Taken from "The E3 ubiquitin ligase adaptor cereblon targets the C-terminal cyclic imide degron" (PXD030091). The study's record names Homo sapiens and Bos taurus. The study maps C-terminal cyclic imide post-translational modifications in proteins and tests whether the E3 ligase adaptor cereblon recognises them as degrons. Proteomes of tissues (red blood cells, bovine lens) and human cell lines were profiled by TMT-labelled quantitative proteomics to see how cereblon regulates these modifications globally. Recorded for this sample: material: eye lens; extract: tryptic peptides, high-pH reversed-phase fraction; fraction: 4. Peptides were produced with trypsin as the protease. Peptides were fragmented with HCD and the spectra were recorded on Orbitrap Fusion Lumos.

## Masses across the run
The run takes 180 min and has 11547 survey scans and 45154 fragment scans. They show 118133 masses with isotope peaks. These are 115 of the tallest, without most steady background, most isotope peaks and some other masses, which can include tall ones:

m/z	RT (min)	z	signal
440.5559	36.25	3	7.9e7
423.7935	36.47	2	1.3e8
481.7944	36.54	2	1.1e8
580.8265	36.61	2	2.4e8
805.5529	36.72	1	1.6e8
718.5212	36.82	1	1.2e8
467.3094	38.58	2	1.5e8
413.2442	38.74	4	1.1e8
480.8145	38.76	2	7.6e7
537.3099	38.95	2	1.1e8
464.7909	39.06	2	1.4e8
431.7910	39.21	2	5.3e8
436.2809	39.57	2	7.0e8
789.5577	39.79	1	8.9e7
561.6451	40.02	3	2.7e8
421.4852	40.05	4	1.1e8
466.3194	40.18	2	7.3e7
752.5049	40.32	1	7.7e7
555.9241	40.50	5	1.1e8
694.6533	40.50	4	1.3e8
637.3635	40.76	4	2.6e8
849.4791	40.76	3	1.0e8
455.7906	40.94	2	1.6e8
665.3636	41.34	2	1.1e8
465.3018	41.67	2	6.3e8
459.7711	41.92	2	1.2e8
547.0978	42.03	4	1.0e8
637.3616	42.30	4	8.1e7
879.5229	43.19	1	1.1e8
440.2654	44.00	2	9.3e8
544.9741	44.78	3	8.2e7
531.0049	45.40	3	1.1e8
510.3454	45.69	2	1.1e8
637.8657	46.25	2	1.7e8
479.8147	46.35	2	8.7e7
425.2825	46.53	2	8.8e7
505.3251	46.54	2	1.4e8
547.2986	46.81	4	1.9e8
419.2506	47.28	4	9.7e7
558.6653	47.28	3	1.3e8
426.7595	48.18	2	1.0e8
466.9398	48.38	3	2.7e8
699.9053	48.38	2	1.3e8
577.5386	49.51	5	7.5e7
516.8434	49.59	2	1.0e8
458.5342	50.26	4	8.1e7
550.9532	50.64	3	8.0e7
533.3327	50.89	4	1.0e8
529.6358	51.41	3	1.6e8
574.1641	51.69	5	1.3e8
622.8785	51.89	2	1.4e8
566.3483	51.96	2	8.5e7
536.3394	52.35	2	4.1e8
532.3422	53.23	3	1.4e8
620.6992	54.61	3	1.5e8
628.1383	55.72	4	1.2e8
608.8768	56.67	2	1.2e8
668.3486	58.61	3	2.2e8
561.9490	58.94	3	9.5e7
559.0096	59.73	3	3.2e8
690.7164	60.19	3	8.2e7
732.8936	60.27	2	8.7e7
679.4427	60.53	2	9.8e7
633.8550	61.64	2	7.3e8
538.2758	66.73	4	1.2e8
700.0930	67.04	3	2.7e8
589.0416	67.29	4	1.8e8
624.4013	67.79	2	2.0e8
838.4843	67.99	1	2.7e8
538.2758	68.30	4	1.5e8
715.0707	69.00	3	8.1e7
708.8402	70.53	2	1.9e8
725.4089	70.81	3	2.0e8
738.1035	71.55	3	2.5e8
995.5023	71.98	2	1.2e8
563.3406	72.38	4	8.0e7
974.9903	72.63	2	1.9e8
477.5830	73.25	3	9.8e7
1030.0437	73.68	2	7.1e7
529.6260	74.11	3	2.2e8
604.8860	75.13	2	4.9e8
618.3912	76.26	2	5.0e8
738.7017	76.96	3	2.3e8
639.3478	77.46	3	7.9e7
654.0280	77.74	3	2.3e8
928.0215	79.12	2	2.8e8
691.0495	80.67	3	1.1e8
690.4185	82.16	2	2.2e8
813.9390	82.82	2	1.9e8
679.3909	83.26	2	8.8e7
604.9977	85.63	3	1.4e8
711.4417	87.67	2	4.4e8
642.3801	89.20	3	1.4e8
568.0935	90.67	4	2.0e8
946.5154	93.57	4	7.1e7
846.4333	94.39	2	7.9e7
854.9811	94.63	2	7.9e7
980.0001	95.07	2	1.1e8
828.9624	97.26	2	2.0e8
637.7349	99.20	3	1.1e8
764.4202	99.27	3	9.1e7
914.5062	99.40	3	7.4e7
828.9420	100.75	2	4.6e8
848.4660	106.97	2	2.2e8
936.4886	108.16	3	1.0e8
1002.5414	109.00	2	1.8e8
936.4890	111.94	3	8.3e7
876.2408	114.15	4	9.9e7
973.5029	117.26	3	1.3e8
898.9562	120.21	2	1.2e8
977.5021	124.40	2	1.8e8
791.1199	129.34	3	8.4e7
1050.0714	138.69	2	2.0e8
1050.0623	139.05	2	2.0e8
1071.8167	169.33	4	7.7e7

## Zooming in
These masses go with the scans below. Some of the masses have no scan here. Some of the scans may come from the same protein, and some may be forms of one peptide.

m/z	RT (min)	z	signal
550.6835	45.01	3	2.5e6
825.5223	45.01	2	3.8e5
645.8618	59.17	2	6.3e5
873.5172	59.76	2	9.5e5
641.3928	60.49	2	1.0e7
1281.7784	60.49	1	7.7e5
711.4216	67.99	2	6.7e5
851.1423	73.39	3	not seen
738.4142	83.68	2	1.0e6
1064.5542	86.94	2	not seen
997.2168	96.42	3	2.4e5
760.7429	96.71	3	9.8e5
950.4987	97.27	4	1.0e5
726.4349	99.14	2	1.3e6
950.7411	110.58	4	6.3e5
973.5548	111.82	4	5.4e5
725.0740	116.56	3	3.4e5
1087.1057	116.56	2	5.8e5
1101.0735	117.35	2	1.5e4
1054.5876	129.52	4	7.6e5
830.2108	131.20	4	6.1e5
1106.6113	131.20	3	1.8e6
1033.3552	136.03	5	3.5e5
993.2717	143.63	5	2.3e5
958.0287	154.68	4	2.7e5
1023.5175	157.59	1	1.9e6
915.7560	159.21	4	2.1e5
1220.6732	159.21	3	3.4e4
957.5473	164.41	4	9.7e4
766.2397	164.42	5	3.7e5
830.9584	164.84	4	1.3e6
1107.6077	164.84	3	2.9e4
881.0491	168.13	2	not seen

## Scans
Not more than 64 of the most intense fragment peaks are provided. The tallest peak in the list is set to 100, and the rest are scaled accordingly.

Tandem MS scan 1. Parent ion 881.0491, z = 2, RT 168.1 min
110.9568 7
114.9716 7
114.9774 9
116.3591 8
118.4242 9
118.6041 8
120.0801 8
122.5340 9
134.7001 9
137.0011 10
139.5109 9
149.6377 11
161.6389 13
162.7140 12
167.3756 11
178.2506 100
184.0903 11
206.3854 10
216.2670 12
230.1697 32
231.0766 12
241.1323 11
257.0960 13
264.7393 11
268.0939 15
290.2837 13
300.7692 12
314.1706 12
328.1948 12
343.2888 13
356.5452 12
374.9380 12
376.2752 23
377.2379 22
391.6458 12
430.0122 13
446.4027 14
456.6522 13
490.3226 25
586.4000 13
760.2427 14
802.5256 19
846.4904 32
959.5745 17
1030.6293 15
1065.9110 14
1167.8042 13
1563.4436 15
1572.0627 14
Best hit: [TMT6plex]-FLLQDIAELIK[TMT6plex]
Reliability: 99%
Source protein: NAD-dependent protein deacetylase (SIRT3, G5E521)
What each peak is:
m/z 120.0801: F immonium
m/z 230.1697: intact tag
m/z 314.1706: int(IAE)
m/z 376.2752: y1
m/z 377.2379: b1
m/z 490.3226: b2
m/z 802.5256: y5
m/z 846.4904: b5
m/z 959.5745: b6

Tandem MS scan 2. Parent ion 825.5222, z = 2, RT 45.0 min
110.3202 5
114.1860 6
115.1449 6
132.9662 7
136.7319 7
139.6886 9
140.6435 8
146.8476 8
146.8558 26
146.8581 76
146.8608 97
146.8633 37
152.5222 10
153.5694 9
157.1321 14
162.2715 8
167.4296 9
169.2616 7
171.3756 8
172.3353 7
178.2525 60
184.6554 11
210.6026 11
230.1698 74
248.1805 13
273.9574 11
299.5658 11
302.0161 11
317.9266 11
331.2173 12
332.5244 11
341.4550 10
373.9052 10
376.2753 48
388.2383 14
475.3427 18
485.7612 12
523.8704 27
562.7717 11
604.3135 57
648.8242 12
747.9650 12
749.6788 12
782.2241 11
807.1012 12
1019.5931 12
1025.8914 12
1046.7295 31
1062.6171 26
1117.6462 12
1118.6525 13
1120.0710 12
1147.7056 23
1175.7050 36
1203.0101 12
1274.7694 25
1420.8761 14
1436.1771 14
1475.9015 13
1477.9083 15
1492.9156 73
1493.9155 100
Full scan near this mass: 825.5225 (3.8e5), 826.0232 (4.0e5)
Best hit: [TMT6plex]-TGTDK[TMT6plex]TLVK[TMT6plex]
Reliability: 99%
Source protein: Coactosin-like protein (COTL1, Q2HJ57)
What each peak is:
m/z 230.1698: intact tag
m/z 331.2173: b1
m/z 376.2753: y1
m/z 388.2383: b2
m/z 475.3427: y2
m/z 523.8704: y5++
m/z 604.3135: b4
m/z 1046.7295: y5
m/z 1062.6171: b6
m/z 1147.7056: a7
m/z 1175.7050: b7
m/z 1274.7694: b8

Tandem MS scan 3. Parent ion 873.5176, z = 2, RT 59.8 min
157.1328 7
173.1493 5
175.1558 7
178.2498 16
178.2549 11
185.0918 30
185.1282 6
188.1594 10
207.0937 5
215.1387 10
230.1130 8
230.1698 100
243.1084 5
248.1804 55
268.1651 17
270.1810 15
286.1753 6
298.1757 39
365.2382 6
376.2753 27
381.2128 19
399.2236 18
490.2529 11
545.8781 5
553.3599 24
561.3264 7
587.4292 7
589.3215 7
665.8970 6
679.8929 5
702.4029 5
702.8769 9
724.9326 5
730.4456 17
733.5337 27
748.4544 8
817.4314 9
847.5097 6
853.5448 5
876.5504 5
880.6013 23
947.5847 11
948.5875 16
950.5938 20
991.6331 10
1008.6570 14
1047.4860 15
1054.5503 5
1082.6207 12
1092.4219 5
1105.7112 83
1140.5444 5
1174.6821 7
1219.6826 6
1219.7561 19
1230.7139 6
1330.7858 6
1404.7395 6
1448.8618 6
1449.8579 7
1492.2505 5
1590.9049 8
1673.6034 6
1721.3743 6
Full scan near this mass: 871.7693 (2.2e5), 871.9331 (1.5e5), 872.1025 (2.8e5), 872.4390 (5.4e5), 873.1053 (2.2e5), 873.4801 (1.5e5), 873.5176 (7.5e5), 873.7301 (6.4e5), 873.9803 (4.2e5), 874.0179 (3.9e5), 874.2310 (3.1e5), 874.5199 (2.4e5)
Best hit: [Acetyl]-AALTQNPQFK[TMT6plex]K[TMT6plex]
Reliability: 99%
Source protein: Glucose-6-phosphate isomerase (GPI, Q3ZBD7)
What each peak is:
m/z 157.1328: int(AL-CO)
m/z 185.0918: b2
m/z 185.1282: int(AL)
m/z 215.1387: int(LT)
m/z 230.1130: int(TQ)
m/z 230.1698: intact tag
m/z 243.1084: int(QN)
m/z 268.1651: int(ALT-H2O)
m/z 270.1810: a3
m/z 286.1753: int(ALT)
m/z 298.1757: b3
m/z 376.2753: y1
m/z 381.2128: b4-H2O
m/z 399.2236: b4
m/z 553.3599: y5++
m/z 665.8970: y7-NH3++
m/z 724.9326: y8++
m/z 730.4456: int(PQFK[TMT6plex])
m/z 733.5337: y2
m/z 880.6013: y3
m/z 991.6331: y4-NH3
m/z 1008.6570: y4
m/z 1105.7112: y5
m/z 1219.7561: y6
m/z 1330.7858: y7-NH3
m/z 1448.8618: y8
m/z 1449.8579: y8 M+1

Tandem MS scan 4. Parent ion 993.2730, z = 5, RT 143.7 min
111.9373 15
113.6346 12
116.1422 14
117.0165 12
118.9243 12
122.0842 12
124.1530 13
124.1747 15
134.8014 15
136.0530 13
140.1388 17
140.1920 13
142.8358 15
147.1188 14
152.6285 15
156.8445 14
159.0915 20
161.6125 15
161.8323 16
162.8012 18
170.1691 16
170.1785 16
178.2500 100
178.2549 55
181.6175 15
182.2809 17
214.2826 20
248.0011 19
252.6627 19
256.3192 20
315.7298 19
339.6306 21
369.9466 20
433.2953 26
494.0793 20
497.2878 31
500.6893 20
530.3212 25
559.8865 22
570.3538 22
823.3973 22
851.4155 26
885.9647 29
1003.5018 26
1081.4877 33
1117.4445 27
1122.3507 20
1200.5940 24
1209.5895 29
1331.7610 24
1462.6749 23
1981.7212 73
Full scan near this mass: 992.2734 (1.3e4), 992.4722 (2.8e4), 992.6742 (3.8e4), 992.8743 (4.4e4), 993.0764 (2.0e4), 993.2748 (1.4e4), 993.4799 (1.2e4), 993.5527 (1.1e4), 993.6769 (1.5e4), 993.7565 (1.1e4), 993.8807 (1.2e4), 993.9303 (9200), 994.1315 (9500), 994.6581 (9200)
Best hit: no reliable match

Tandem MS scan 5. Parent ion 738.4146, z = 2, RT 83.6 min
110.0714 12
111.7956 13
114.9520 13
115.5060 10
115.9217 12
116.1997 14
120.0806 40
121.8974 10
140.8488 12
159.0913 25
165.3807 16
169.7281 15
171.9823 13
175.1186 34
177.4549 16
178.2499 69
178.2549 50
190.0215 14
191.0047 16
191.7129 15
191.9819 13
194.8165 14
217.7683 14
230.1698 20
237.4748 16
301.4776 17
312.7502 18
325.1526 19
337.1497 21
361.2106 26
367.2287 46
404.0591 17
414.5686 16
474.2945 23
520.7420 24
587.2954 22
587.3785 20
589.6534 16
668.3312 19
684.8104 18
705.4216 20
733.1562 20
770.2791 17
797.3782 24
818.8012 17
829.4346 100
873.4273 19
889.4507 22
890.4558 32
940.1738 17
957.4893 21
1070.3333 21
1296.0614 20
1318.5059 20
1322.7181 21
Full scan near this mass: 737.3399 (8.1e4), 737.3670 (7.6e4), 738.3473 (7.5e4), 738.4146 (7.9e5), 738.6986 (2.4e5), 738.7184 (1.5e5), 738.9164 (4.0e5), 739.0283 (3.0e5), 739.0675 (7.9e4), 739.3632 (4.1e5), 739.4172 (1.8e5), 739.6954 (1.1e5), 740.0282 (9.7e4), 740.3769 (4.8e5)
Best hit: not identified

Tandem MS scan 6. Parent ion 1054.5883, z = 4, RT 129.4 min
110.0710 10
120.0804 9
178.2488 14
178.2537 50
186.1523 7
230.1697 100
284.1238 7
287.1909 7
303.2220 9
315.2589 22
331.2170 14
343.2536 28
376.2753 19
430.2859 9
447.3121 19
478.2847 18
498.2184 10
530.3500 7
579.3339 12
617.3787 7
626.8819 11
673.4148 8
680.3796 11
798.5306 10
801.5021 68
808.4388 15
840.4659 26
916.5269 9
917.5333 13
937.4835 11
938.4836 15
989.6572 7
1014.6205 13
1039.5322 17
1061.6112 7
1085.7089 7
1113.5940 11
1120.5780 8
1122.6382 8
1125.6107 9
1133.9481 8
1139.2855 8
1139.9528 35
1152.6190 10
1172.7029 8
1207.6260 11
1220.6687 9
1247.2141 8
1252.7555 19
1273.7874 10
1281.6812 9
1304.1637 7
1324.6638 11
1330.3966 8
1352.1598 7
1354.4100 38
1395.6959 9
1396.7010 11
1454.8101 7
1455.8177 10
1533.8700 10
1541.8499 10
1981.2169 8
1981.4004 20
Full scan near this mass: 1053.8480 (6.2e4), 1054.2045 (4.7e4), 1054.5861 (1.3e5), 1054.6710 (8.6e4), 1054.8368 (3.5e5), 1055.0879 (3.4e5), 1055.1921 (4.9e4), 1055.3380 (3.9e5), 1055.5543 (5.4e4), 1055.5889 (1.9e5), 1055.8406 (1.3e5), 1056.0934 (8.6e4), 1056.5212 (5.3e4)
Best hit: [TMT6plex]-TFTTQETITNAETAK[TMT6plex]EWFLLSAK[TMT6plex]DPSAVAK[TMT6plex]
Reliability: 90%
Source protein: Glucose-6-phosphate isomerase (GPI, Q3ZBD7)
What each peak is:
m/z 120.0804: F immonium
m/z 230.1697: intact tag
m/z 303.2220: a1
m/z 331.2170: b1
m/z 376.2753: y1
m/z 430.2859: y2-NH3
m/z 447.3121: y2
m/z 478.2847: b2
m/z 530.3500: int(TAK[TMT6plex])
m/z 579.3339: b3
m/z 680.3796: b4
m/z 801.5021: y6
m/z 808.4388: b5
m/z 916.5269: y7
m/z 937.4835: b6
m/z 1273.7874: y8

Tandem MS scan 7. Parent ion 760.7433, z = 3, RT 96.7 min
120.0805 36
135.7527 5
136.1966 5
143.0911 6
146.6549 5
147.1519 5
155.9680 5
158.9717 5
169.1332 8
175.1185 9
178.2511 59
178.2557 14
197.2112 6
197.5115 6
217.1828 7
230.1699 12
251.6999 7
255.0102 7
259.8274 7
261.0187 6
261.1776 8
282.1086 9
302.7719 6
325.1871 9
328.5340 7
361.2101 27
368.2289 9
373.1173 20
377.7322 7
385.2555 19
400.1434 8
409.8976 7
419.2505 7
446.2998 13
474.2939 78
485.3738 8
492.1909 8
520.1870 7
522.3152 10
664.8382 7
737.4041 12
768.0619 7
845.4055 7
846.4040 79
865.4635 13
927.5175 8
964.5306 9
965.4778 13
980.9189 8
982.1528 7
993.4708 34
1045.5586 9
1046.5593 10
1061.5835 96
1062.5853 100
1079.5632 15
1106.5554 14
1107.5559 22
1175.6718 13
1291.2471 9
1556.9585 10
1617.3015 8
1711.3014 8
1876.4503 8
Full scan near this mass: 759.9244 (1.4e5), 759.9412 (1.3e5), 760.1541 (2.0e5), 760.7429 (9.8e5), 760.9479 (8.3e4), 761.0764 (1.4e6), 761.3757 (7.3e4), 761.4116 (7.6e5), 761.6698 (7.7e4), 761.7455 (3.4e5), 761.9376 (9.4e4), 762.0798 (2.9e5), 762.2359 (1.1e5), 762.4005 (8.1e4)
Best hit: [TMT6plex]-MIPC[Carbamidomethyl]DFLIPVQSQHPIR
Reliability: 99%
Source protein: Glucose-6-phosphate isomerase (GPI, Q3ZBD7)
What each peak is:
m/z 120.0805: F immonium
m/z 175.1185: y1
m/z 230.1699: intact tag
m/z 325.1871: int(PVQ)
m/z 361.2101: b1
m/z 368.2289: y3-NH3
m/z 373.1173: int(PC[Carbamidomethyl]D)
m/z 385.2555: y3
m/z 446.2998: a2
m/z 474.2939: b2
m/z 520.1870: int(PC[Carbamidomethyl]DF)
m/z 522.3152: y4
m/z 737.4041: y6
m/z 846.4040: b5
m/z 865.4635: y7
m/z 964.5306: y8
m/z 965.4778: a6
m/z 993.4708: b6
m/z 1061.5835: y9
m/z 1062.5853: y9 M+1
m/z 1106.5554: b7

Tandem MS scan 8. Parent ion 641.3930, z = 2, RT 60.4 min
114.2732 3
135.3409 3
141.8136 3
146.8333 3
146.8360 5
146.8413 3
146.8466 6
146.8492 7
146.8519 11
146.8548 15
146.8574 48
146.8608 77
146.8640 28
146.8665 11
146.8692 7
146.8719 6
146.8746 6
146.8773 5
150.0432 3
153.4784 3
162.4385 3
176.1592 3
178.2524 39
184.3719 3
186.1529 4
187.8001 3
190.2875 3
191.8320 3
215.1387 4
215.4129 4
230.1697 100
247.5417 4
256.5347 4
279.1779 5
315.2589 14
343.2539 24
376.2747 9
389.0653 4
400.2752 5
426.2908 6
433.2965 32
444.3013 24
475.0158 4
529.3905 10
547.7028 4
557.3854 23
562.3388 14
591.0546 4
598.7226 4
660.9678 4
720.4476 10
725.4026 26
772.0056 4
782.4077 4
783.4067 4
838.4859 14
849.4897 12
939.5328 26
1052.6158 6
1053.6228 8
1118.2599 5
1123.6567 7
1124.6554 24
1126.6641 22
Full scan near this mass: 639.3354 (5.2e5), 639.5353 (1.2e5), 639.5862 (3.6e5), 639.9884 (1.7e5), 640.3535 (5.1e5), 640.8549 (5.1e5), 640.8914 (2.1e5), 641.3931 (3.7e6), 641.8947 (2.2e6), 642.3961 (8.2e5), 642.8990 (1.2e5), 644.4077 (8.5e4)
Best hit: [TMT6plex]-LTIYEGK[TMT6plex]
Reliability: 90%
Competing matches: [TMT6plex]-ITLYEGK[TMT6plex], 5%
Mass alone cannot separate the I and L versions.
Source protein: Cytoplasmic dynein 1 heavy chain 1 (DYNC1H1, Q14204, Homo sapiens) (or a close relative)
What each peak is, taking the likeliest candidate:
m/z 230.1697: intact tag
m/z 315.2589: a1
m/z 343.2539: b1
m/z 376.2747: y1
m/z 426.2908: b2-H2O
m/z 433.2965: y2
m/z 444.3013: b2
m/z 529.3905: a3
m/z 557.3854: b3
m/z 562.3388: y3
m/z 720.4476: b4
m/z 725.4026: y4
m/z 838.4859: y5
m/z 849.4897: b5
m/z 939.5328: y6

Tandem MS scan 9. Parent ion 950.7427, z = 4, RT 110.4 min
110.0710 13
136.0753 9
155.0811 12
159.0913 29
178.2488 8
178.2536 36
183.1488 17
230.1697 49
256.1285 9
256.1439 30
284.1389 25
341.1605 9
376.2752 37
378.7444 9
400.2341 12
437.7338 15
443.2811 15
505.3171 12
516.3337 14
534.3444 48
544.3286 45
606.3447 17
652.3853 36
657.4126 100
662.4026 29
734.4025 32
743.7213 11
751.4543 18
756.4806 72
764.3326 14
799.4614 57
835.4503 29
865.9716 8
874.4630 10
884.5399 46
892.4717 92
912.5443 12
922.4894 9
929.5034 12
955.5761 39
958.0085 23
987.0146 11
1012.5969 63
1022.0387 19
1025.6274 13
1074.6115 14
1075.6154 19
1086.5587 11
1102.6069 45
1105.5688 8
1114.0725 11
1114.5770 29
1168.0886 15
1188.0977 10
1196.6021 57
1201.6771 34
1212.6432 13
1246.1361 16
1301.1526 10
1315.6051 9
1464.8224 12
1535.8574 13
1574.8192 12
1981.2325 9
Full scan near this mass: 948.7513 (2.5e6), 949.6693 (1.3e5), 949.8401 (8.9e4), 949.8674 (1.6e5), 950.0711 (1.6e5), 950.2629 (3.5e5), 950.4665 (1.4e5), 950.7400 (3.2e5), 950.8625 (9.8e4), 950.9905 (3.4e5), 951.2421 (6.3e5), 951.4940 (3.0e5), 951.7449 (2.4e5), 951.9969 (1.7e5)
Best hit: [TMT6plex]-VNYQTGPIVWGEPGTNGQHAFYQ[Deamidated]LIHQGTK[TMT6plex]
Reliability: 80%
Competing matches: [TMT6plex]-VNYQTGPIVWGEPGTN[Deamidated]GQHAFYQLIHQGTK[TMT6plex], 10%
The site of the modification is ambiguous.
Source protein: Glucose-6-phosphate isomerase (GPI, Q3ZBD7)
What each peak is, taking the likeliest candidate:
m/z 110.0710: H immonium
m/z 136.0753: Y immonium
m/z 159.0913: W immonium
m/z 230.1697: intact tag
m/z 256.1285: int(TGP)
m/z 376.2752: y1
m/z 400.2341: y5++
m/z 443.2811: b2
m/z 516.3337: y3-H2O
m/z 534.3444: y3
m/z 606.3447: b3
m/z 662.4026: y4
m/z 734.4025: b4
m/z 799.4614: y5
m/z 835.4503: b5
m/z 874.4630: b6-H2O
m/z 892.4717: b6
m/z 912.5443: y6
m/z 1025.6274: y7
m/z 1074.6115: a8
m/z 1102.6069: b8
m/z 1105.5688: y18-NH3++
m/z 1114.0725: y18++
m/z 1114.5770: y18++ M+1
m/z 1201.6771: b9

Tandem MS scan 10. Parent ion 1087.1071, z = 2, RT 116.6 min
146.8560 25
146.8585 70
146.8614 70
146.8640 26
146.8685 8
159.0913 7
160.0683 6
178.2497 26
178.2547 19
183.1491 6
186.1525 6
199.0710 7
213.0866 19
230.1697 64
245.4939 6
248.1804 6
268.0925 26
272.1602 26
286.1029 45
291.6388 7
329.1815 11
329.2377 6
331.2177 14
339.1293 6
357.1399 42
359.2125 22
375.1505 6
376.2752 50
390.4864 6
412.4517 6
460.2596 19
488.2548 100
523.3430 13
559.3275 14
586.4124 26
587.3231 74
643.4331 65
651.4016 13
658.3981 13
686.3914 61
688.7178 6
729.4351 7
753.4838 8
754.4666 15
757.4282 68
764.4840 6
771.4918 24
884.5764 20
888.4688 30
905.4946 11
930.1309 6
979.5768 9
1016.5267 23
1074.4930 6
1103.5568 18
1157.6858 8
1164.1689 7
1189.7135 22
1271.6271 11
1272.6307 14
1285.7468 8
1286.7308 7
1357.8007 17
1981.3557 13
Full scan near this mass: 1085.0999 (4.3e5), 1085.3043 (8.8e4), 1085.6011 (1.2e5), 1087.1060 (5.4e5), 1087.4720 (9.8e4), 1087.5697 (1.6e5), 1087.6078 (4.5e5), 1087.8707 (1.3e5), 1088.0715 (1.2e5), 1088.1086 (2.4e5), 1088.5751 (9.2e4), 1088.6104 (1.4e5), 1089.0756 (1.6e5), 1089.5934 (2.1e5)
Best hit: [TMT6plex]-EEVVAMQSWLQGPLK[TMT6plex]
Reliability: 99%
Source protein: Glutathione S-transferase P (GSTP1, P28801)
What each peak is:
m/z 159.0913: W immonium
m/z 230.1697: intact tag
m/z 331.2177: a1
m/z 359.2125: b1
m/z 376.2752: y1
m/z 460.2596: a2
m/z 488.2548: b2
m/z 559.3275: a3
m/z 586.4124: y3
m/z 587.3231: b3
m/z 643.4331: y4
m/z 658.3981: a4
m/z 686.3914: b4
m/z 729.4351: a5
m/z 754.4666: y5-NH3
m/z 757.4282: b5
m/z 771.4918: y5
m/z 884.5764: y6
m/z 888.4688: b6
m/z 1016.5267: b7
m/z 1103.5568: b8
m/z 1157.6858: y8
m/z 1271.6271: b9-H2O
m/z 1272.6307: b9-H2O M+1
m/z 1285.7468: y9
m/z 1286.7308: y9 M+1

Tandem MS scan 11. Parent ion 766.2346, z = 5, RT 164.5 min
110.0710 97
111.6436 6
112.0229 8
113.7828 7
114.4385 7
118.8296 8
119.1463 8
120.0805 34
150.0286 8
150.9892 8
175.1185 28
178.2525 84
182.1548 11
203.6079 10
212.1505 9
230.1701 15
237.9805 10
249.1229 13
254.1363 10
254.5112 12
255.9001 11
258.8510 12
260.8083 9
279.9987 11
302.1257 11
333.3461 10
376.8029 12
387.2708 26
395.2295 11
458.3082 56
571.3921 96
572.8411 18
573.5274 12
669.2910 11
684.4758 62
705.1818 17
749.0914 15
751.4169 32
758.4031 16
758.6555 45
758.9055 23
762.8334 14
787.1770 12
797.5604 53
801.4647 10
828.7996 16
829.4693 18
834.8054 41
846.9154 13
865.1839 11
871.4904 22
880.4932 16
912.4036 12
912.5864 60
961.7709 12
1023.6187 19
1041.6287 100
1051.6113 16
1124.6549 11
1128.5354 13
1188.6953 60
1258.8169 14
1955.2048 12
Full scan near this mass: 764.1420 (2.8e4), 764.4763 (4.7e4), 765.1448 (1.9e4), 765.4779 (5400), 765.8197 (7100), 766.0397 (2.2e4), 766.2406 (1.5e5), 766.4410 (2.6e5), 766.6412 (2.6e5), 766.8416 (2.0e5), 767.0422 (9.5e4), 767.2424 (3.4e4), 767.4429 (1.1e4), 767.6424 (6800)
Best hit: [TMT6plex]-NISQK[TMT6plex]DIEDSIK[TMT6plex]GELSGHFEDLLLAIVR
Reliability: 90%
Source protein: Annexin A3 (ANXA3, Q3SWX7)
What each peak is:
m/z 110.0710: H immonium
m/z 120.0805: F immonium
m/z 175.1185: y1
m/z 230.1701: intact tag
m/z 387.2708: y3
m/z 458.3082: y4
m/z 571.3921: y5
m/z 572.8411: b6++
m/z 684.4758: y6
m/z 749.0914: b14+++
m/z 751.4169: b9++
m/z 762.8334: precursor-NH3^5
m/z 797.5604: y7
m/z 834.8054: b17+++
m/z 880.4932: b18+++
m/z 912.5864: y8
m/z 1023.6187: y9-H2O
m/z 1041.6287: y9
m/z 1188.6953: y10

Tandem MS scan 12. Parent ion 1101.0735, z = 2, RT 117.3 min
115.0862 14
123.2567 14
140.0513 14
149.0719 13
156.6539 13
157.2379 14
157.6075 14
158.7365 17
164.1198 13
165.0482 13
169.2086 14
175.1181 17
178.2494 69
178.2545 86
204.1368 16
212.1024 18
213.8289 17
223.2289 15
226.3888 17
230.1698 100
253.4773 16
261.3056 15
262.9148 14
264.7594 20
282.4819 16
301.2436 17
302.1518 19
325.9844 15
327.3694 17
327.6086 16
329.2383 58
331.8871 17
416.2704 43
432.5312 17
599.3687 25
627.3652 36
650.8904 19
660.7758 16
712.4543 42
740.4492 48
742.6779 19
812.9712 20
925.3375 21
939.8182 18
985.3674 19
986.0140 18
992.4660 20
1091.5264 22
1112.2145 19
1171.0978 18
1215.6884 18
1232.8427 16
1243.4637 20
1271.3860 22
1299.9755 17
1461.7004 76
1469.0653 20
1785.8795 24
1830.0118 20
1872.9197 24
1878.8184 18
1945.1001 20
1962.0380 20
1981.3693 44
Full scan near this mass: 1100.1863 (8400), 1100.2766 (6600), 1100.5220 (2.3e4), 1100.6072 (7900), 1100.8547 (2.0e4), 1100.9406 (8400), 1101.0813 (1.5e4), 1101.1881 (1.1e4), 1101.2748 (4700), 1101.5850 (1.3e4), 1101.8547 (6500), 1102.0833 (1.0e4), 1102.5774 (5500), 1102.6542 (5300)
Best hit: [TMT6plex]-VSPNLPC[Carbamidomethyl]IVQEGAMVMAR
Reliability: 90%
Source protein: Pyrroline-5-carboxylate reductase 3 (PYCR3, Q58D08)
What each peak is:
m/z 175.1181: y1
m/z 230.1698: intact tag
m/z 301.2436: a1
m/z 302.1518: int(AMV)
m/z 329.2383: b1
m/z 416.2704: b2
m/z 599.3687: a4
m/z 627.3652: b4
m/z 712.4543: a5
m/z 740.4492: b5
m/z 992.4660: y9
m/z 1091.5264: y10
m/z 1461.7004: y13
m/z 1785.8795: y16
m/z 1872.9197: y17

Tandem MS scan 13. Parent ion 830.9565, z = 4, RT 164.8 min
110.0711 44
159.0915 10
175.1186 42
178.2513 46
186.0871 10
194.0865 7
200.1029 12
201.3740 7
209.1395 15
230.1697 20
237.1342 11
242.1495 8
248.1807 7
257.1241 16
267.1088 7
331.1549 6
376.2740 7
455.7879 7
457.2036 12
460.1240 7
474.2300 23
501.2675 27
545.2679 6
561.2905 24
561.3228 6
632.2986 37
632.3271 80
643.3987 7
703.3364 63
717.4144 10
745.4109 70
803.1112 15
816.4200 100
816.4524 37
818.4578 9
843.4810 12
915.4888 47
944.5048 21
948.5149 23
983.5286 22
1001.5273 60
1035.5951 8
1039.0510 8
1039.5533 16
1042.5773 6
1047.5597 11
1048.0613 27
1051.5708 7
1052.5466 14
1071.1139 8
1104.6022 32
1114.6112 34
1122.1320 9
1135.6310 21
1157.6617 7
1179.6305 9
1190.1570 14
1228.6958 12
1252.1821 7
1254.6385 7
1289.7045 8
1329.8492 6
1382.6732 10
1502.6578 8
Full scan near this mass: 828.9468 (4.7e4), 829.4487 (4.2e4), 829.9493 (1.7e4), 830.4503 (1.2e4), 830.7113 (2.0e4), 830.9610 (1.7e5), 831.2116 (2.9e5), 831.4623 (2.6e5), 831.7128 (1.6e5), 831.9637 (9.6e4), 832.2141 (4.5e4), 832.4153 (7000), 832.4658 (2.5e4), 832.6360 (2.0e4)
Best hit: [TMT6plex]-MAEAIAQGLIQAGK[TMT6plex]VEAEHVLASAPSDR
Reliability: 99%
Source protein: Pyrroline-5-carboxylate reductase 3 (PYCR3, Q58D08)
What each peak is:
m/z 110.0711: H immonium
m/z 175.1186: y1
m/z 186.0871: int(QG)
m/z 200.1029: int(AQ)
m/z 209.1395: int(HV-CO)
m/z 230.1697: intact tag
m/z 237.1342: int(HV)
m/z 242.1495: int(IQ)
m/z 257.1241: int(AQG)
m/z 267.1088: int(EH)
m/z 457.2036: y4-NH3
m/z 474.2300: y4
m/z 545.2679: y5
m/z 561.2905: b3
m/z 632.2986: y6
m/z 632.3271: b4
m/z 643.3987: int(GK[TMT6plex]VE)
m/z 703.3364: y7
m/z 717.4144: a5
m/z 745.4109: b5
m/z 816.4200: y8
m/z 816.4524: b6
m/z 915.4888: y9
m/z 944.5048: b7
m/z 983.5286: y17++
m/z 1001.5273: b8
m/z 1039.0510: y18-NH3++
m/z 1039.5533: y18-NH3++ M+1
m/z 1047.5597: y18++
m/z 1048.0613: y18++ M+1
m/z 1052.5466: y10
m/z 1114.6112: b9

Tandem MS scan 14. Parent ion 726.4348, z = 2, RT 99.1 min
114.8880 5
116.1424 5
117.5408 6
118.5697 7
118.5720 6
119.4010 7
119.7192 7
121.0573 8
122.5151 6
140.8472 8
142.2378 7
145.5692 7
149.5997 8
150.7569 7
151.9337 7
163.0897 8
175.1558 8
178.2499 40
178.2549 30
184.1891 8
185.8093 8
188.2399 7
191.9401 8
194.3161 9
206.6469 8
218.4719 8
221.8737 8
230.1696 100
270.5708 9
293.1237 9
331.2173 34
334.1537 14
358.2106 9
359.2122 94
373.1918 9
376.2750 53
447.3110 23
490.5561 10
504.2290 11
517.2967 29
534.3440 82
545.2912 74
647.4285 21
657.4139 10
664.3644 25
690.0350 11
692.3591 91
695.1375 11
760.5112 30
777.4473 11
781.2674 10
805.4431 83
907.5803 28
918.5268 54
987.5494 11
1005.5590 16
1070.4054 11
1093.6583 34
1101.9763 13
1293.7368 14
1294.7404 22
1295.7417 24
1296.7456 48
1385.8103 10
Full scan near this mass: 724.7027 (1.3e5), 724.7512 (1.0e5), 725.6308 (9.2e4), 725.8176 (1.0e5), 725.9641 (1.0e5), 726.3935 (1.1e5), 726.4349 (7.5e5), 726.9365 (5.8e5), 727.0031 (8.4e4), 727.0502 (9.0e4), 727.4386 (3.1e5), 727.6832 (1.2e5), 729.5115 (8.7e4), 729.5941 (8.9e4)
Best hit: [TMT6plex]-EWFLLSAK[TMT6plex]
Reliability: 99%
Source protein: Glucose-6-phosphate isomerase (GPI, Q3ZBD7)
What each peak is:
m/z 230.1696: intact tag
m/z 331.2173: a1
m/z 334.1537: int(WF)
m/z 359.2122: b1
m/z 376.2750: y1
m/z 447.3110: y2
m/z 517.2967: a2
m/z 534.3440: y3
m/z 545.2912: b2
m/z 647.4285: y4
m/z 664.3644: a3
m/z 692.3591: b3
m/z 760.5112: y5
m/z 777.4473: a4
m/z 805.4431: b4
m/z 907.5803: y6
m/z 918.5268: b5
m/z 987.5494: b6-H2O
m/z 1005.5590: b6
m/z 1093.6583: y7

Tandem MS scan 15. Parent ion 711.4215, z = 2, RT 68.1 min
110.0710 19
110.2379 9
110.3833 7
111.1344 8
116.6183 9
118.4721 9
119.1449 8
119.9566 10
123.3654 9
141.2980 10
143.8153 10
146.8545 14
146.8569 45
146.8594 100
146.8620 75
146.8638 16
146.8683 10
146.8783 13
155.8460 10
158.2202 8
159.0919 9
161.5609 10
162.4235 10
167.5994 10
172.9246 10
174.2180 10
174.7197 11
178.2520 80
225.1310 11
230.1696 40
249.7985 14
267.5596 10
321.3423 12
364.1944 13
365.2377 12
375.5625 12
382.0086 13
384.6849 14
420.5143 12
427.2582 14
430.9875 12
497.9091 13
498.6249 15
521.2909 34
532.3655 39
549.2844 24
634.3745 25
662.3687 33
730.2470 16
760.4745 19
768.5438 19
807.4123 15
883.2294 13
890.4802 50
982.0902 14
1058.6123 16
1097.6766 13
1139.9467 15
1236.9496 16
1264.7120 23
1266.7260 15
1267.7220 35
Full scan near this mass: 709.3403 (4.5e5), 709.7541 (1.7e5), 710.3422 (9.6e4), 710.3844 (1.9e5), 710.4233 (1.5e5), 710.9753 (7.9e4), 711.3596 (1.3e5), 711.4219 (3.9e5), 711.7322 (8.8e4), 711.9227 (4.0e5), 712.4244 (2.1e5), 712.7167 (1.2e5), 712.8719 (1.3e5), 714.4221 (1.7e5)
Best hit: [TMT6plex]-SMTLPMRK[TMT6plex]
Reliability: 40%
Source protein: Lymphocyte antigen 96 (LY96, P58754), if the peptide is right
What each peak is:
m/z 230.1696: intact tag
m/z 521.2909: a3
m/z 532.3655: y2
m/z 549.2844: b3
m/z 634.3745: a4
m/z 662.3687: b4
m/z 760.4745: y4
m/z 890.4802: b6

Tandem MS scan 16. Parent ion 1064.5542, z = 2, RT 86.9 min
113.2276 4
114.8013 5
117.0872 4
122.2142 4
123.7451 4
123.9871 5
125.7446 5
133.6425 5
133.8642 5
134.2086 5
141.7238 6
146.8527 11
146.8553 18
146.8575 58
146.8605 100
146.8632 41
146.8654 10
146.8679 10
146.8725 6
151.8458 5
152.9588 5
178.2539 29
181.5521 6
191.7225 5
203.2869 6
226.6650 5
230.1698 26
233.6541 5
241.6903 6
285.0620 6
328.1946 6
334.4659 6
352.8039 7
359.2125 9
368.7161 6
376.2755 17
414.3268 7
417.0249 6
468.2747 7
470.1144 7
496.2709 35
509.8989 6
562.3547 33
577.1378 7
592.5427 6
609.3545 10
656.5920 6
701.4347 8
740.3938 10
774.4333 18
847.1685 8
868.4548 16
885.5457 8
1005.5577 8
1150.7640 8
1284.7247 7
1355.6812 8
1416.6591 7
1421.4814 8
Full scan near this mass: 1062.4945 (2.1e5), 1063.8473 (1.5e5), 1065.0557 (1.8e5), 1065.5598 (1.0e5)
Best hit: [TMT6plex]-EHIMQMLQNPDWK[TMT6plex]
Reliability: 99%
Source protein: Importin 5 (IPO5, A0ABI0P597)
What each peak is:
m/z 230.1698: intact tag
m/z 359.2125: b1
m/z 376.2755: y1
m/z 468.2747: a2
m/z 496.2709: b2
m/z 562.3547: y2
m/z 609.3545: b3
m/z 740.3938: b4
m/z 774.4333: y4
m/z 868.4548: b5

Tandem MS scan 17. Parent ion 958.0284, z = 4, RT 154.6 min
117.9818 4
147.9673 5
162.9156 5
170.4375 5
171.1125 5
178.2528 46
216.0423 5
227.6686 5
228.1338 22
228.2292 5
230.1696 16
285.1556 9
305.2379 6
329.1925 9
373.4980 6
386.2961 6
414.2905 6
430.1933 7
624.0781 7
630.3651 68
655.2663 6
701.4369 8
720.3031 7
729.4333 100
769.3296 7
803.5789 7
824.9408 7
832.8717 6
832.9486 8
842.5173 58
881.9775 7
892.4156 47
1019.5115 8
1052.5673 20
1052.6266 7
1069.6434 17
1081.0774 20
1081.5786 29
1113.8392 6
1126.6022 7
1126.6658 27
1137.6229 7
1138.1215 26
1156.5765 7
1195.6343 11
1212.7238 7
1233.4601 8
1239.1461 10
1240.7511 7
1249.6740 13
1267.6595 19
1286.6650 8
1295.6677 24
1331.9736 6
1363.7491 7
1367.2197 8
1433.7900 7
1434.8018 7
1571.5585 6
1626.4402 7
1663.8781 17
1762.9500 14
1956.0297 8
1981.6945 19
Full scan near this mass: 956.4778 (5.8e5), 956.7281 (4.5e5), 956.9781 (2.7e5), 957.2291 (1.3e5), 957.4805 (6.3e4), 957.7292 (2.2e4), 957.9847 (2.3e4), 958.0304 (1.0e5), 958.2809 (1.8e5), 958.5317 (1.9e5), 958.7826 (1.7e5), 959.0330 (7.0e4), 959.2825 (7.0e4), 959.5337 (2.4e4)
Best hit: [TMT6plex]-AITDVINIGIGGSDLGPLMVTEALK[TMT6plex]PYSSEGPR
Reliability: 99%
Source protein: Glucose-6-phosphate isomerase (GPI, Q3ZBD7)
What each peak is:
m/z 171.1125: int(IG)
m/z 228.1338: int(IN)
m/z 230.1696: intact tag
m/z 285.1556: int(NIG)
m/z 329.1925: y3
m/z 386.2961: a2
m/z 414.2905: b2
m/z 630.3651: b4
m/z 701.4369: a5
m/z 729.4333: b5
m/z 842.5173: b6
m/z 881.9775: y14++
m/z 892.4156: y8
m/z 1052.5673: y17++
m/z 1052.6266: b8-NH3
m/z 1069.6434: b8
m/z 1081.0774: y18++
m/z 1081.5786: y18++ M+1
m/z 1126.6658: b9
m/z 1137.6229: y19++
m/z 1249.6740: y9
m/z 1286.6650: y23-H2O++
m/z 1295.6677: y23++
m/z 1433.7900: y11
m/z 1434.8018: y11 M+1
m/z 1663.8781: y13
m/z 1762.9500: y14

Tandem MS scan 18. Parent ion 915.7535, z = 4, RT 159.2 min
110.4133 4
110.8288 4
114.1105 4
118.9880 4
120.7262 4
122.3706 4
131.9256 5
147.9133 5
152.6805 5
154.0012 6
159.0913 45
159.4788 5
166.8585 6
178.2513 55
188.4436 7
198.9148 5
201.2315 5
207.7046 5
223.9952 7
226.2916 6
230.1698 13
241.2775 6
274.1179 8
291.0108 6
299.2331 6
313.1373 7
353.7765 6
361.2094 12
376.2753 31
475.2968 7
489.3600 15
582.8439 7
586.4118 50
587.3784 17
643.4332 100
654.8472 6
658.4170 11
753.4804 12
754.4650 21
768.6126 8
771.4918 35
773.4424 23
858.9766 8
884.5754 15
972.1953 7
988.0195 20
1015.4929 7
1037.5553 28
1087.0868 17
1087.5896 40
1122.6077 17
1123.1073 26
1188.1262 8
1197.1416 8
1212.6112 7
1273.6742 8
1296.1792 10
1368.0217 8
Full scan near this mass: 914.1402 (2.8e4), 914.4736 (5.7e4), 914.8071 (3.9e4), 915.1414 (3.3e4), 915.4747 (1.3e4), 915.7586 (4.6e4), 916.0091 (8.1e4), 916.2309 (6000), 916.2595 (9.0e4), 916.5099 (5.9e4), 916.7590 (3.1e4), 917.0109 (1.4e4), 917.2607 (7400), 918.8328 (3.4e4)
Relative to scan 10, the neutral mass is about 1486.79 Da heavier. Shared peaks include that scan's y1, y3, y4, y5 and y6.
Best hit: [TMT6plex]-MLLADQGQSWK[TMT6plex]EEVVAMQSWLQGPLK[TMT6plex]
Reliability: 99%
Source protein: Glutathione S-transferase P (GSTP1, P28801)
What each peak is:
m/z 159.0913: W immonium
m/z 230.1698: intact tag
m/z 274.1179: int(SW)
m/z 361.2094: b1
m/z 376.2753: y1
m/z 489.3600: y2
m/z 586.4118: y3
m/z 587.3784: b3
m/z 643.4332: y4
m/z 658.4170: b4
m/z 754.4650: y5-NH3
m/z 771.4918: y5
m/z 773.4424: b5
m/z 858.9766: b11++
m/z 884.5754: y6
m/z 988.0195: b13++
m/z 1037.5553: b14++
m/z 1087.0868: b15++
m/z 1087.5896: b15++ M+1
m/z 1122.6077: b16++
m/z 1123.1073: b16++ M+1
m/z 1188.1262: b17++

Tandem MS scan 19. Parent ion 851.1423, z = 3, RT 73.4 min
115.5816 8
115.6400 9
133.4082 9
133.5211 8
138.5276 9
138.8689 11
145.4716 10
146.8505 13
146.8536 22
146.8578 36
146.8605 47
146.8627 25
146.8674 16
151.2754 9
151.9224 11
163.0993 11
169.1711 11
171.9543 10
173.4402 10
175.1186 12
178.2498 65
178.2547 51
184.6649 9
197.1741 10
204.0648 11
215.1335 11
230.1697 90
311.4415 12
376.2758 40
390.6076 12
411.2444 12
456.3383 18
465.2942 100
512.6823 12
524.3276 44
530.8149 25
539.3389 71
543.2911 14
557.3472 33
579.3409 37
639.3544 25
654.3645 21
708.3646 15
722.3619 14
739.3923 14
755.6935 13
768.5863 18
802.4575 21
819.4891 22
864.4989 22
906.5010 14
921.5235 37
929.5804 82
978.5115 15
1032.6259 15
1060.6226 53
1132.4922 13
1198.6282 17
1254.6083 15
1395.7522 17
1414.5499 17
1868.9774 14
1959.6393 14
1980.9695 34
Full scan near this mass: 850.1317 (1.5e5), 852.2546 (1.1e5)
Best hit: [TMT6plex]-VK[TMT6plex]QDMPPVGGYGPIDYK[TMT6plex]
Reliability: 99%
Source protein: NADH dehydrogenase [ubiquinone] 1 alpha subcomplex subunit 13 (NDUFA13, Q95KV7)
What each peak is:
m/z 230.1697: intact tag
m/z 376.2758: y1
m/z 465.2942: b4++
m/z 530.8149: b5++
m/z 539.3389: y2
m/z 579.3409: b6++
m/z 654.3645: y3
m/z 864.4989: y5
m/z 921.5235: y6
m/z 929.5804: b4
m/z 1032.6259: a5
m/z 1060.6226: b5
m/z 1198.6282: y9

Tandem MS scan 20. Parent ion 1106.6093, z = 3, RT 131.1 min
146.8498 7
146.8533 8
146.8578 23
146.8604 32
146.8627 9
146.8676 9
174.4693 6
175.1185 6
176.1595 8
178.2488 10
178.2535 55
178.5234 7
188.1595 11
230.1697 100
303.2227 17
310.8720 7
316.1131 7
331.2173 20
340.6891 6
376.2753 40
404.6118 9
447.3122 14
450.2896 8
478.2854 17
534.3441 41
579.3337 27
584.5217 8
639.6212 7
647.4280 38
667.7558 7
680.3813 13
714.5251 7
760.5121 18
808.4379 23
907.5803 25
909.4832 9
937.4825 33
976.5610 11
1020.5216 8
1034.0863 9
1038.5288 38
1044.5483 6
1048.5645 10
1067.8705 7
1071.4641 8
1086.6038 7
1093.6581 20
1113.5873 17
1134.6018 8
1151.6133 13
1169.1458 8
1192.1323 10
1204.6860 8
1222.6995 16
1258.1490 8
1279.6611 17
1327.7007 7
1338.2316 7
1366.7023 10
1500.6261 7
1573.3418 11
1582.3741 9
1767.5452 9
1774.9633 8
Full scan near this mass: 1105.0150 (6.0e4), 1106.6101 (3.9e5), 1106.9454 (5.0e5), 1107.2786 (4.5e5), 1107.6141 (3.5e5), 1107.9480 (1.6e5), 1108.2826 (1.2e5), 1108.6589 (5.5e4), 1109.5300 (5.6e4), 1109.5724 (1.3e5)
Relative to scan 6, this peptide measures about 897.52 Da lighter. Recurring here: scan 6's b1, b2, b3, b4, b5, b6, y1 and y2.
Best hit: [TMT6plex]-TFTTQETITNAETAK[TMT6plex]EWFLLSAK[TMT6plex]
Reliability: 99%
Source protein: Glucose-6-phosphate isomerase (GPI, Q3ZBD7)
What each peak is:
m/z 230.1697: intact tag
m/z 303.2227: a1
m/z 331.2173: b1
m/z 376.2753: y1
m/z 447.3122: y2
m/z 450.2896: a2
m/z 478.2854: b2
m/z 534.3441: y3
m/z 579.3337: b3
m/z 647.4280: y4
m/z 680.3813: b4
m/z 760.5121: y5
m/z 808.4379: b5
m/z 907.5803: y6
m/z 909.4832: a6
m/z 937.4825: b6
m/z 976.5610: y13++
m/z 1020.5216: b7-H2O
m/z 1038.5288: b7
m/z 1048.5645: b15++
m/z 1093.6581: y7
m/z 1151.6133: b8
m/z 1204.6860: y8-H2O
m/z 1222.6995: y8
m/z 1279.6611: b18++
m/z 1327.7007: b19-NH3++
m/z 1366.7023: b10

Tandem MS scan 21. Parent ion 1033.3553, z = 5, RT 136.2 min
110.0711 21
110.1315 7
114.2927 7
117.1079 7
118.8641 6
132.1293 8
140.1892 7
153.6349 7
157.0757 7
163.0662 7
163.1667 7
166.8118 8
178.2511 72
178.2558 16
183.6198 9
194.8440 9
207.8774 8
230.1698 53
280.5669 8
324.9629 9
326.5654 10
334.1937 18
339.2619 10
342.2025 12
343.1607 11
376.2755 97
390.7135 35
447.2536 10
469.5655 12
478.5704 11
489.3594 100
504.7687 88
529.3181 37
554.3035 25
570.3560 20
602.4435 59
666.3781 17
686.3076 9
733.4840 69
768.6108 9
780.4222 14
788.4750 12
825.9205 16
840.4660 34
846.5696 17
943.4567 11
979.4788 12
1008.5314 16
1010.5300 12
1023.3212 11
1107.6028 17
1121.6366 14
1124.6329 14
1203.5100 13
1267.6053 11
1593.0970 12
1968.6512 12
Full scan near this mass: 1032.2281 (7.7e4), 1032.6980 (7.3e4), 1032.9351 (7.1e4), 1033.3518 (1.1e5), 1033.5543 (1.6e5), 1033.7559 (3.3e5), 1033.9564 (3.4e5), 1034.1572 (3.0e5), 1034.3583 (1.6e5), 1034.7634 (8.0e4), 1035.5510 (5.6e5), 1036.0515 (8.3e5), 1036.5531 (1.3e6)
Best hit: [TMT6plex]-LGEHNIDVLEGNEQFINAAK[TMT6plex]IITHPNFNGNTLDNDIMLIK[TMT6plex]
Reliability: 90%
Source protein: Trypsin (P00761, Sus scrofa), a common contaminant
What each peak is:
m/z 110.0711: H immonium
m/z 230.1698: intact tag
m/z 342.2025: int(VLE)
m/z 343.1607: int(NID)
m/z 376.2755: y1
m/z 390.7135: b5++
m/z 447.2536: b6++
m/z 489.3594: y2
m/z 504.7687: b7++
m/z 529.3181: b3
m/z 554.3035: b8++
m/z 602.4435: y3
m/z 666.3781: b4
m/z 733.4840: y4
m/z 780.4222: b5
m/z 846.5696: y5
m/z 1008.5314: b7
m/z 1107.6028: b8

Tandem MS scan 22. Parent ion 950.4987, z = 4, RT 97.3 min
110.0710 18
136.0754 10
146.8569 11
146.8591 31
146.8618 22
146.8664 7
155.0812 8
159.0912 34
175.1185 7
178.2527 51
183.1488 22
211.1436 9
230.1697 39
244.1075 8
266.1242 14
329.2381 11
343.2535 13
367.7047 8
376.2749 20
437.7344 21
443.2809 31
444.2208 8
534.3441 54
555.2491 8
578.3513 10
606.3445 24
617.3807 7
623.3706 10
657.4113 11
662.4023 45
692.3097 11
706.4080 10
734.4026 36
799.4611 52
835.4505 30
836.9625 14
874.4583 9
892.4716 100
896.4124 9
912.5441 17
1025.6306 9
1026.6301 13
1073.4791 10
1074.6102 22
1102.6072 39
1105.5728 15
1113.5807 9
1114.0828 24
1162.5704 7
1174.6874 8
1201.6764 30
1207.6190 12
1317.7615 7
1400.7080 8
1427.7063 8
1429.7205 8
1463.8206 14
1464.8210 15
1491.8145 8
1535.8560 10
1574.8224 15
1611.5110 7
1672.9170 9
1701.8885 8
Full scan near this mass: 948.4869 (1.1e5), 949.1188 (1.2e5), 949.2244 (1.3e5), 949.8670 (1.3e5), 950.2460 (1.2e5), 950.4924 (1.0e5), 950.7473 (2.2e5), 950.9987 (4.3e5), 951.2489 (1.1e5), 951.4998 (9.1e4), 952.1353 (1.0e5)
Best hit: [TMT6plex]-VNYQTGPIVWGEPGTNGQHAFYQLIHQGTK[TMT6plex]
Reliability: 99%
Source protein: Glucose-6-phosphate isomerase (GPI, Q3ZBD7)
What each peak is:
m/z 110.0710: H immonium
m/z 136.0754: Y immonium
m/z 155.0812: int(GP)
m/z 159.0912: W immonium
m/z 183.1488: int(PI-CO)
m/z 211.1436: int(PI)
m/z 230.1697: intact tag
m/z 244.1075: int(WG)
m/z 266.1242: int(QH)
m/z 329.2381: b1
m/z 376.2749: y1
m/z 443.2809: b2
m/z 534.3441: y3
m/z 555.2491: int(PGTNGQ)
m/z 578.3513: a3
m/z 606.3445: b3
m/z 662.4023: y4
m/z 706.4080: a4
m/z 734.4026: b4
m/z 799.4611: y5
m/z 835.4505: b5
m/z 874.4583: b6-H2O
m/z 892.4716: b6
m/z 912.5441: y6
m/z 1025.6306: y7
m/z 1074.6102: a8
m/z 1102.6072: b8
m/z 1113.5807: y18++
m/z 1201.6764: b9
m/z 1463.8206: y10
m/z 1464.8210: y10 M+1

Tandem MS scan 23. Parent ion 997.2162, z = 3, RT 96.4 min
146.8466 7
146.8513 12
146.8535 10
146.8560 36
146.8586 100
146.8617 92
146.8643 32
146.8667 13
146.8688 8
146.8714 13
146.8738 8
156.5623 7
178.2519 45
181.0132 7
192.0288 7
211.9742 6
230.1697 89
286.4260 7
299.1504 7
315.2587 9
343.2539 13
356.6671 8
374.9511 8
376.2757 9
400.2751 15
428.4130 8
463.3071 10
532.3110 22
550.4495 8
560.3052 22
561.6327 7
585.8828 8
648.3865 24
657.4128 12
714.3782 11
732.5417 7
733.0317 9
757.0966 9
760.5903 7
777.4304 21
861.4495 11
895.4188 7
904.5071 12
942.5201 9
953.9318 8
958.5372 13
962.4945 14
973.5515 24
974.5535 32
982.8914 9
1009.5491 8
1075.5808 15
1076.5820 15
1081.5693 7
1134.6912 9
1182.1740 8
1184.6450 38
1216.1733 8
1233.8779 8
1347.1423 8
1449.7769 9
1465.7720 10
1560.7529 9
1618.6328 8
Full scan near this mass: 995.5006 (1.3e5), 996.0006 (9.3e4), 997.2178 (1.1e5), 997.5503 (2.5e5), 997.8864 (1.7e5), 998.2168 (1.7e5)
Best hit: [TMT6plex]-LGC[Carbamidomethyl]PGFTLPEFK[TMT6plex]PNPVEGGASK[TMT6plex]
Reliability: 99%
Source protein: Glutamate--cysteine ligase (GCLC, A0A3Q1MN33)
What each peak is:
m/z 230.1697: intact tag
m/z 315.2587: a1
m/z 343.2539: b1
m/z 376.2757: y1
m/z 400.2751: b2
m/z 463.3071: y2
m/z 532.3110: a3
m/z 560.3052: b3
m/z 648.3865: y5
m/z 714.3782: b5
m/z 777.4304: y6
m/z 861.4495: b6
m/z 942.5201: int(PEFK[TMT6plex]PN)
m/z 962.4945: b7
m/z 973.5515: y8
m/z 1075.5808: b8
m/z 1076.5820: b8 M+1
m/z 1184.6450: y10

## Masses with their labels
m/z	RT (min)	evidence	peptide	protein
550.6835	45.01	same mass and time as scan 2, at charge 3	[TMT6plex]-TGTDK[TMT6plex]TLVK[TMT6plex]	COTL1
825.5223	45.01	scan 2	[TMT6plex]-TGTDK[TMT6plex]TLVK[TMT6plex]	COTL1
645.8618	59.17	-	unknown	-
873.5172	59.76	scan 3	[Acetyl]-AALTQNPQFK[TMT6plex]K[TMT6plex]	GPI
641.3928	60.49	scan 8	[TMT6plex]-LTIYEGK[TMT6plex]	DYNC1H1 (or a close relative)
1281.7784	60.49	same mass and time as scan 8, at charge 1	[TMT6plex]-LTIYEGK[TMT6plex]	DYNC1H1 (or a close relative)
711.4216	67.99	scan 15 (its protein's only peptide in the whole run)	[TMT6plex]-SMTLPMRK[TMT6plex] (only a guess)	LY96, if the peptide is right (rests on one peptide)
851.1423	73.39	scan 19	[TMT6plex]-VK[TMT6plex]QDMPPVGGYGPIDYK[TMT6plex]	NDUFA13
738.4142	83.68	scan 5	unknown	-
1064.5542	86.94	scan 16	[TMT6plex]-EHIMQMLQNPDWK[TMT6plex]	IPO5
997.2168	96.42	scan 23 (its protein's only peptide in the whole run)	[TMT6plex]-LGC[Carbamidomethyl]PGFTLPEFK[TMT6plex]PNPVEGGASK[TMT6plex]	GCLC (rests on one peptide)
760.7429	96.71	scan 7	[TMT6plex]-MIPC[Carbamidomethyl]DFLIPVQSQHPIR	GPI
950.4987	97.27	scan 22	[TMT6plex]-VNYQTGPIVWGEPGTNGQHAFYQLIHQGTK[TMT6plex]	GPI
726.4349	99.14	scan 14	[TMT6plex]-EWFLLSAK[TMT6plex]	GPI
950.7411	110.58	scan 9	[TMT6plex]-VNYQTGPIVWGEPGTNGQHAFYQ[Deamidated]LIHQGTK[TMT6plex] (site uncertain)	GPI
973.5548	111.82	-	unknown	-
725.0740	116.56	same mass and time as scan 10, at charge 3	[TMT6plex]-EEVVAMQSWLQGPLK[TMT6plex]	GSTP1
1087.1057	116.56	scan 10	[TMT6plex]-EEVVAMQSWLQGPLK[TMT6plex]	GSTP1
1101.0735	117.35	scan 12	[TMT6plex]-VSPNLPC[Carbamidomethyl]IVQEGAMVMAR	PYCR3
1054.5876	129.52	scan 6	[TMT6plex]-TFTTQETITNAETAK[TMT6plex]EWFLLSAK[TMT6plex]DPSAVAK[TMT6plex]	GPI
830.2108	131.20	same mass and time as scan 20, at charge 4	[TMT6plex]-TFTTQETITNAETAK[TMT6plex]EWFLLSAK[TMT6plex]	GPI
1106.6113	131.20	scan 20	[TMT6plex]-TFTTQETITNAETAK[TMT6plex]EWFLLSAK[TMT6plex]	GPI
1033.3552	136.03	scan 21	[TMT6plex]-LGEHNIDVLEGNEQFINAAK[TMT6plex]IITHPNFNGNTLDNDIMLIK[TMT6plex]	Trypsin (P00761) of Sus scrofa, a contaminant
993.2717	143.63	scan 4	unknown	-
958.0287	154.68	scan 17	[TMT6plex]-AITDVINIGIGGSDLGPLMVTEALK[TMT6plex]PYSSEGPR	GPI
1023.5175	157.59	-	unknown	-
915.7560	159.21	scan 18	[TMT6plex]-MLLADQGQSWK[TMT6plex]EEVVAMQSWLQGPLK[TMT6plex]	GSTP1
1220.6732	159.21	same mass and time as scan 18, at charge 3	[TMT6plex]-MLLADQGQSWK[TMT6plex]EEVVAMQSWLQGPLK[TMT6plex]	GSTP1
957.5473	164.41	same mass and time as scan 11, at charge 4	[TMT6plex]-NISQK[TMT6plex]DIEDSIK[TMT6plex]GELSGHFEDLLLAIVR	ANXA3
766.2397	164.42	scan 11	[TMT6plex]-NISQK[TMT6plex]DIEDSIK[TMT6plex]GELSGHFEDLLLAIVR	ANXA3
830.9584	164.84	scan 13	[TMT6plex]-MAEAIAQGLIQAGK[TMT6plex]VEAEHVLASAPSDR	PYCR3
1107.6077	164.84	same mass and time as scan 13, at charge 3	[TMT6plex]-MAEAIAQGLIQAGK[TMT6plex]VEAEHVLASAPSDR	PYCR3
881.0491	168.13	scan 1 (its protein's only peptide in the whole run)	[TMT6plex]-FLLQDIAELIK[TMT6plex]	SIRT3 (rests on one peptide)

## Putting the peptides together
- Scans 3, 6, 7, 9, 14, 17, 20 and 22: 7 peptides of Glucose-6-phosphate isomerase (GPI, Q3ZBD7). These scans cover residues 2-12, 148-180, 212-241 and 371-417 of its 557 residues.
- Scans 10 and 18: 2 peptides of Glutathione S-transferase P (GSTP1, P28801). These scans cover residues 20-45 of its 210 residues.
- Scans 12 and 13: 2 peptides of Pyrroline-5-carboxylate reductase 3 (PYCR3, Q58D08). These scans cover residues 21-48 and 125-142 of its 308 residues.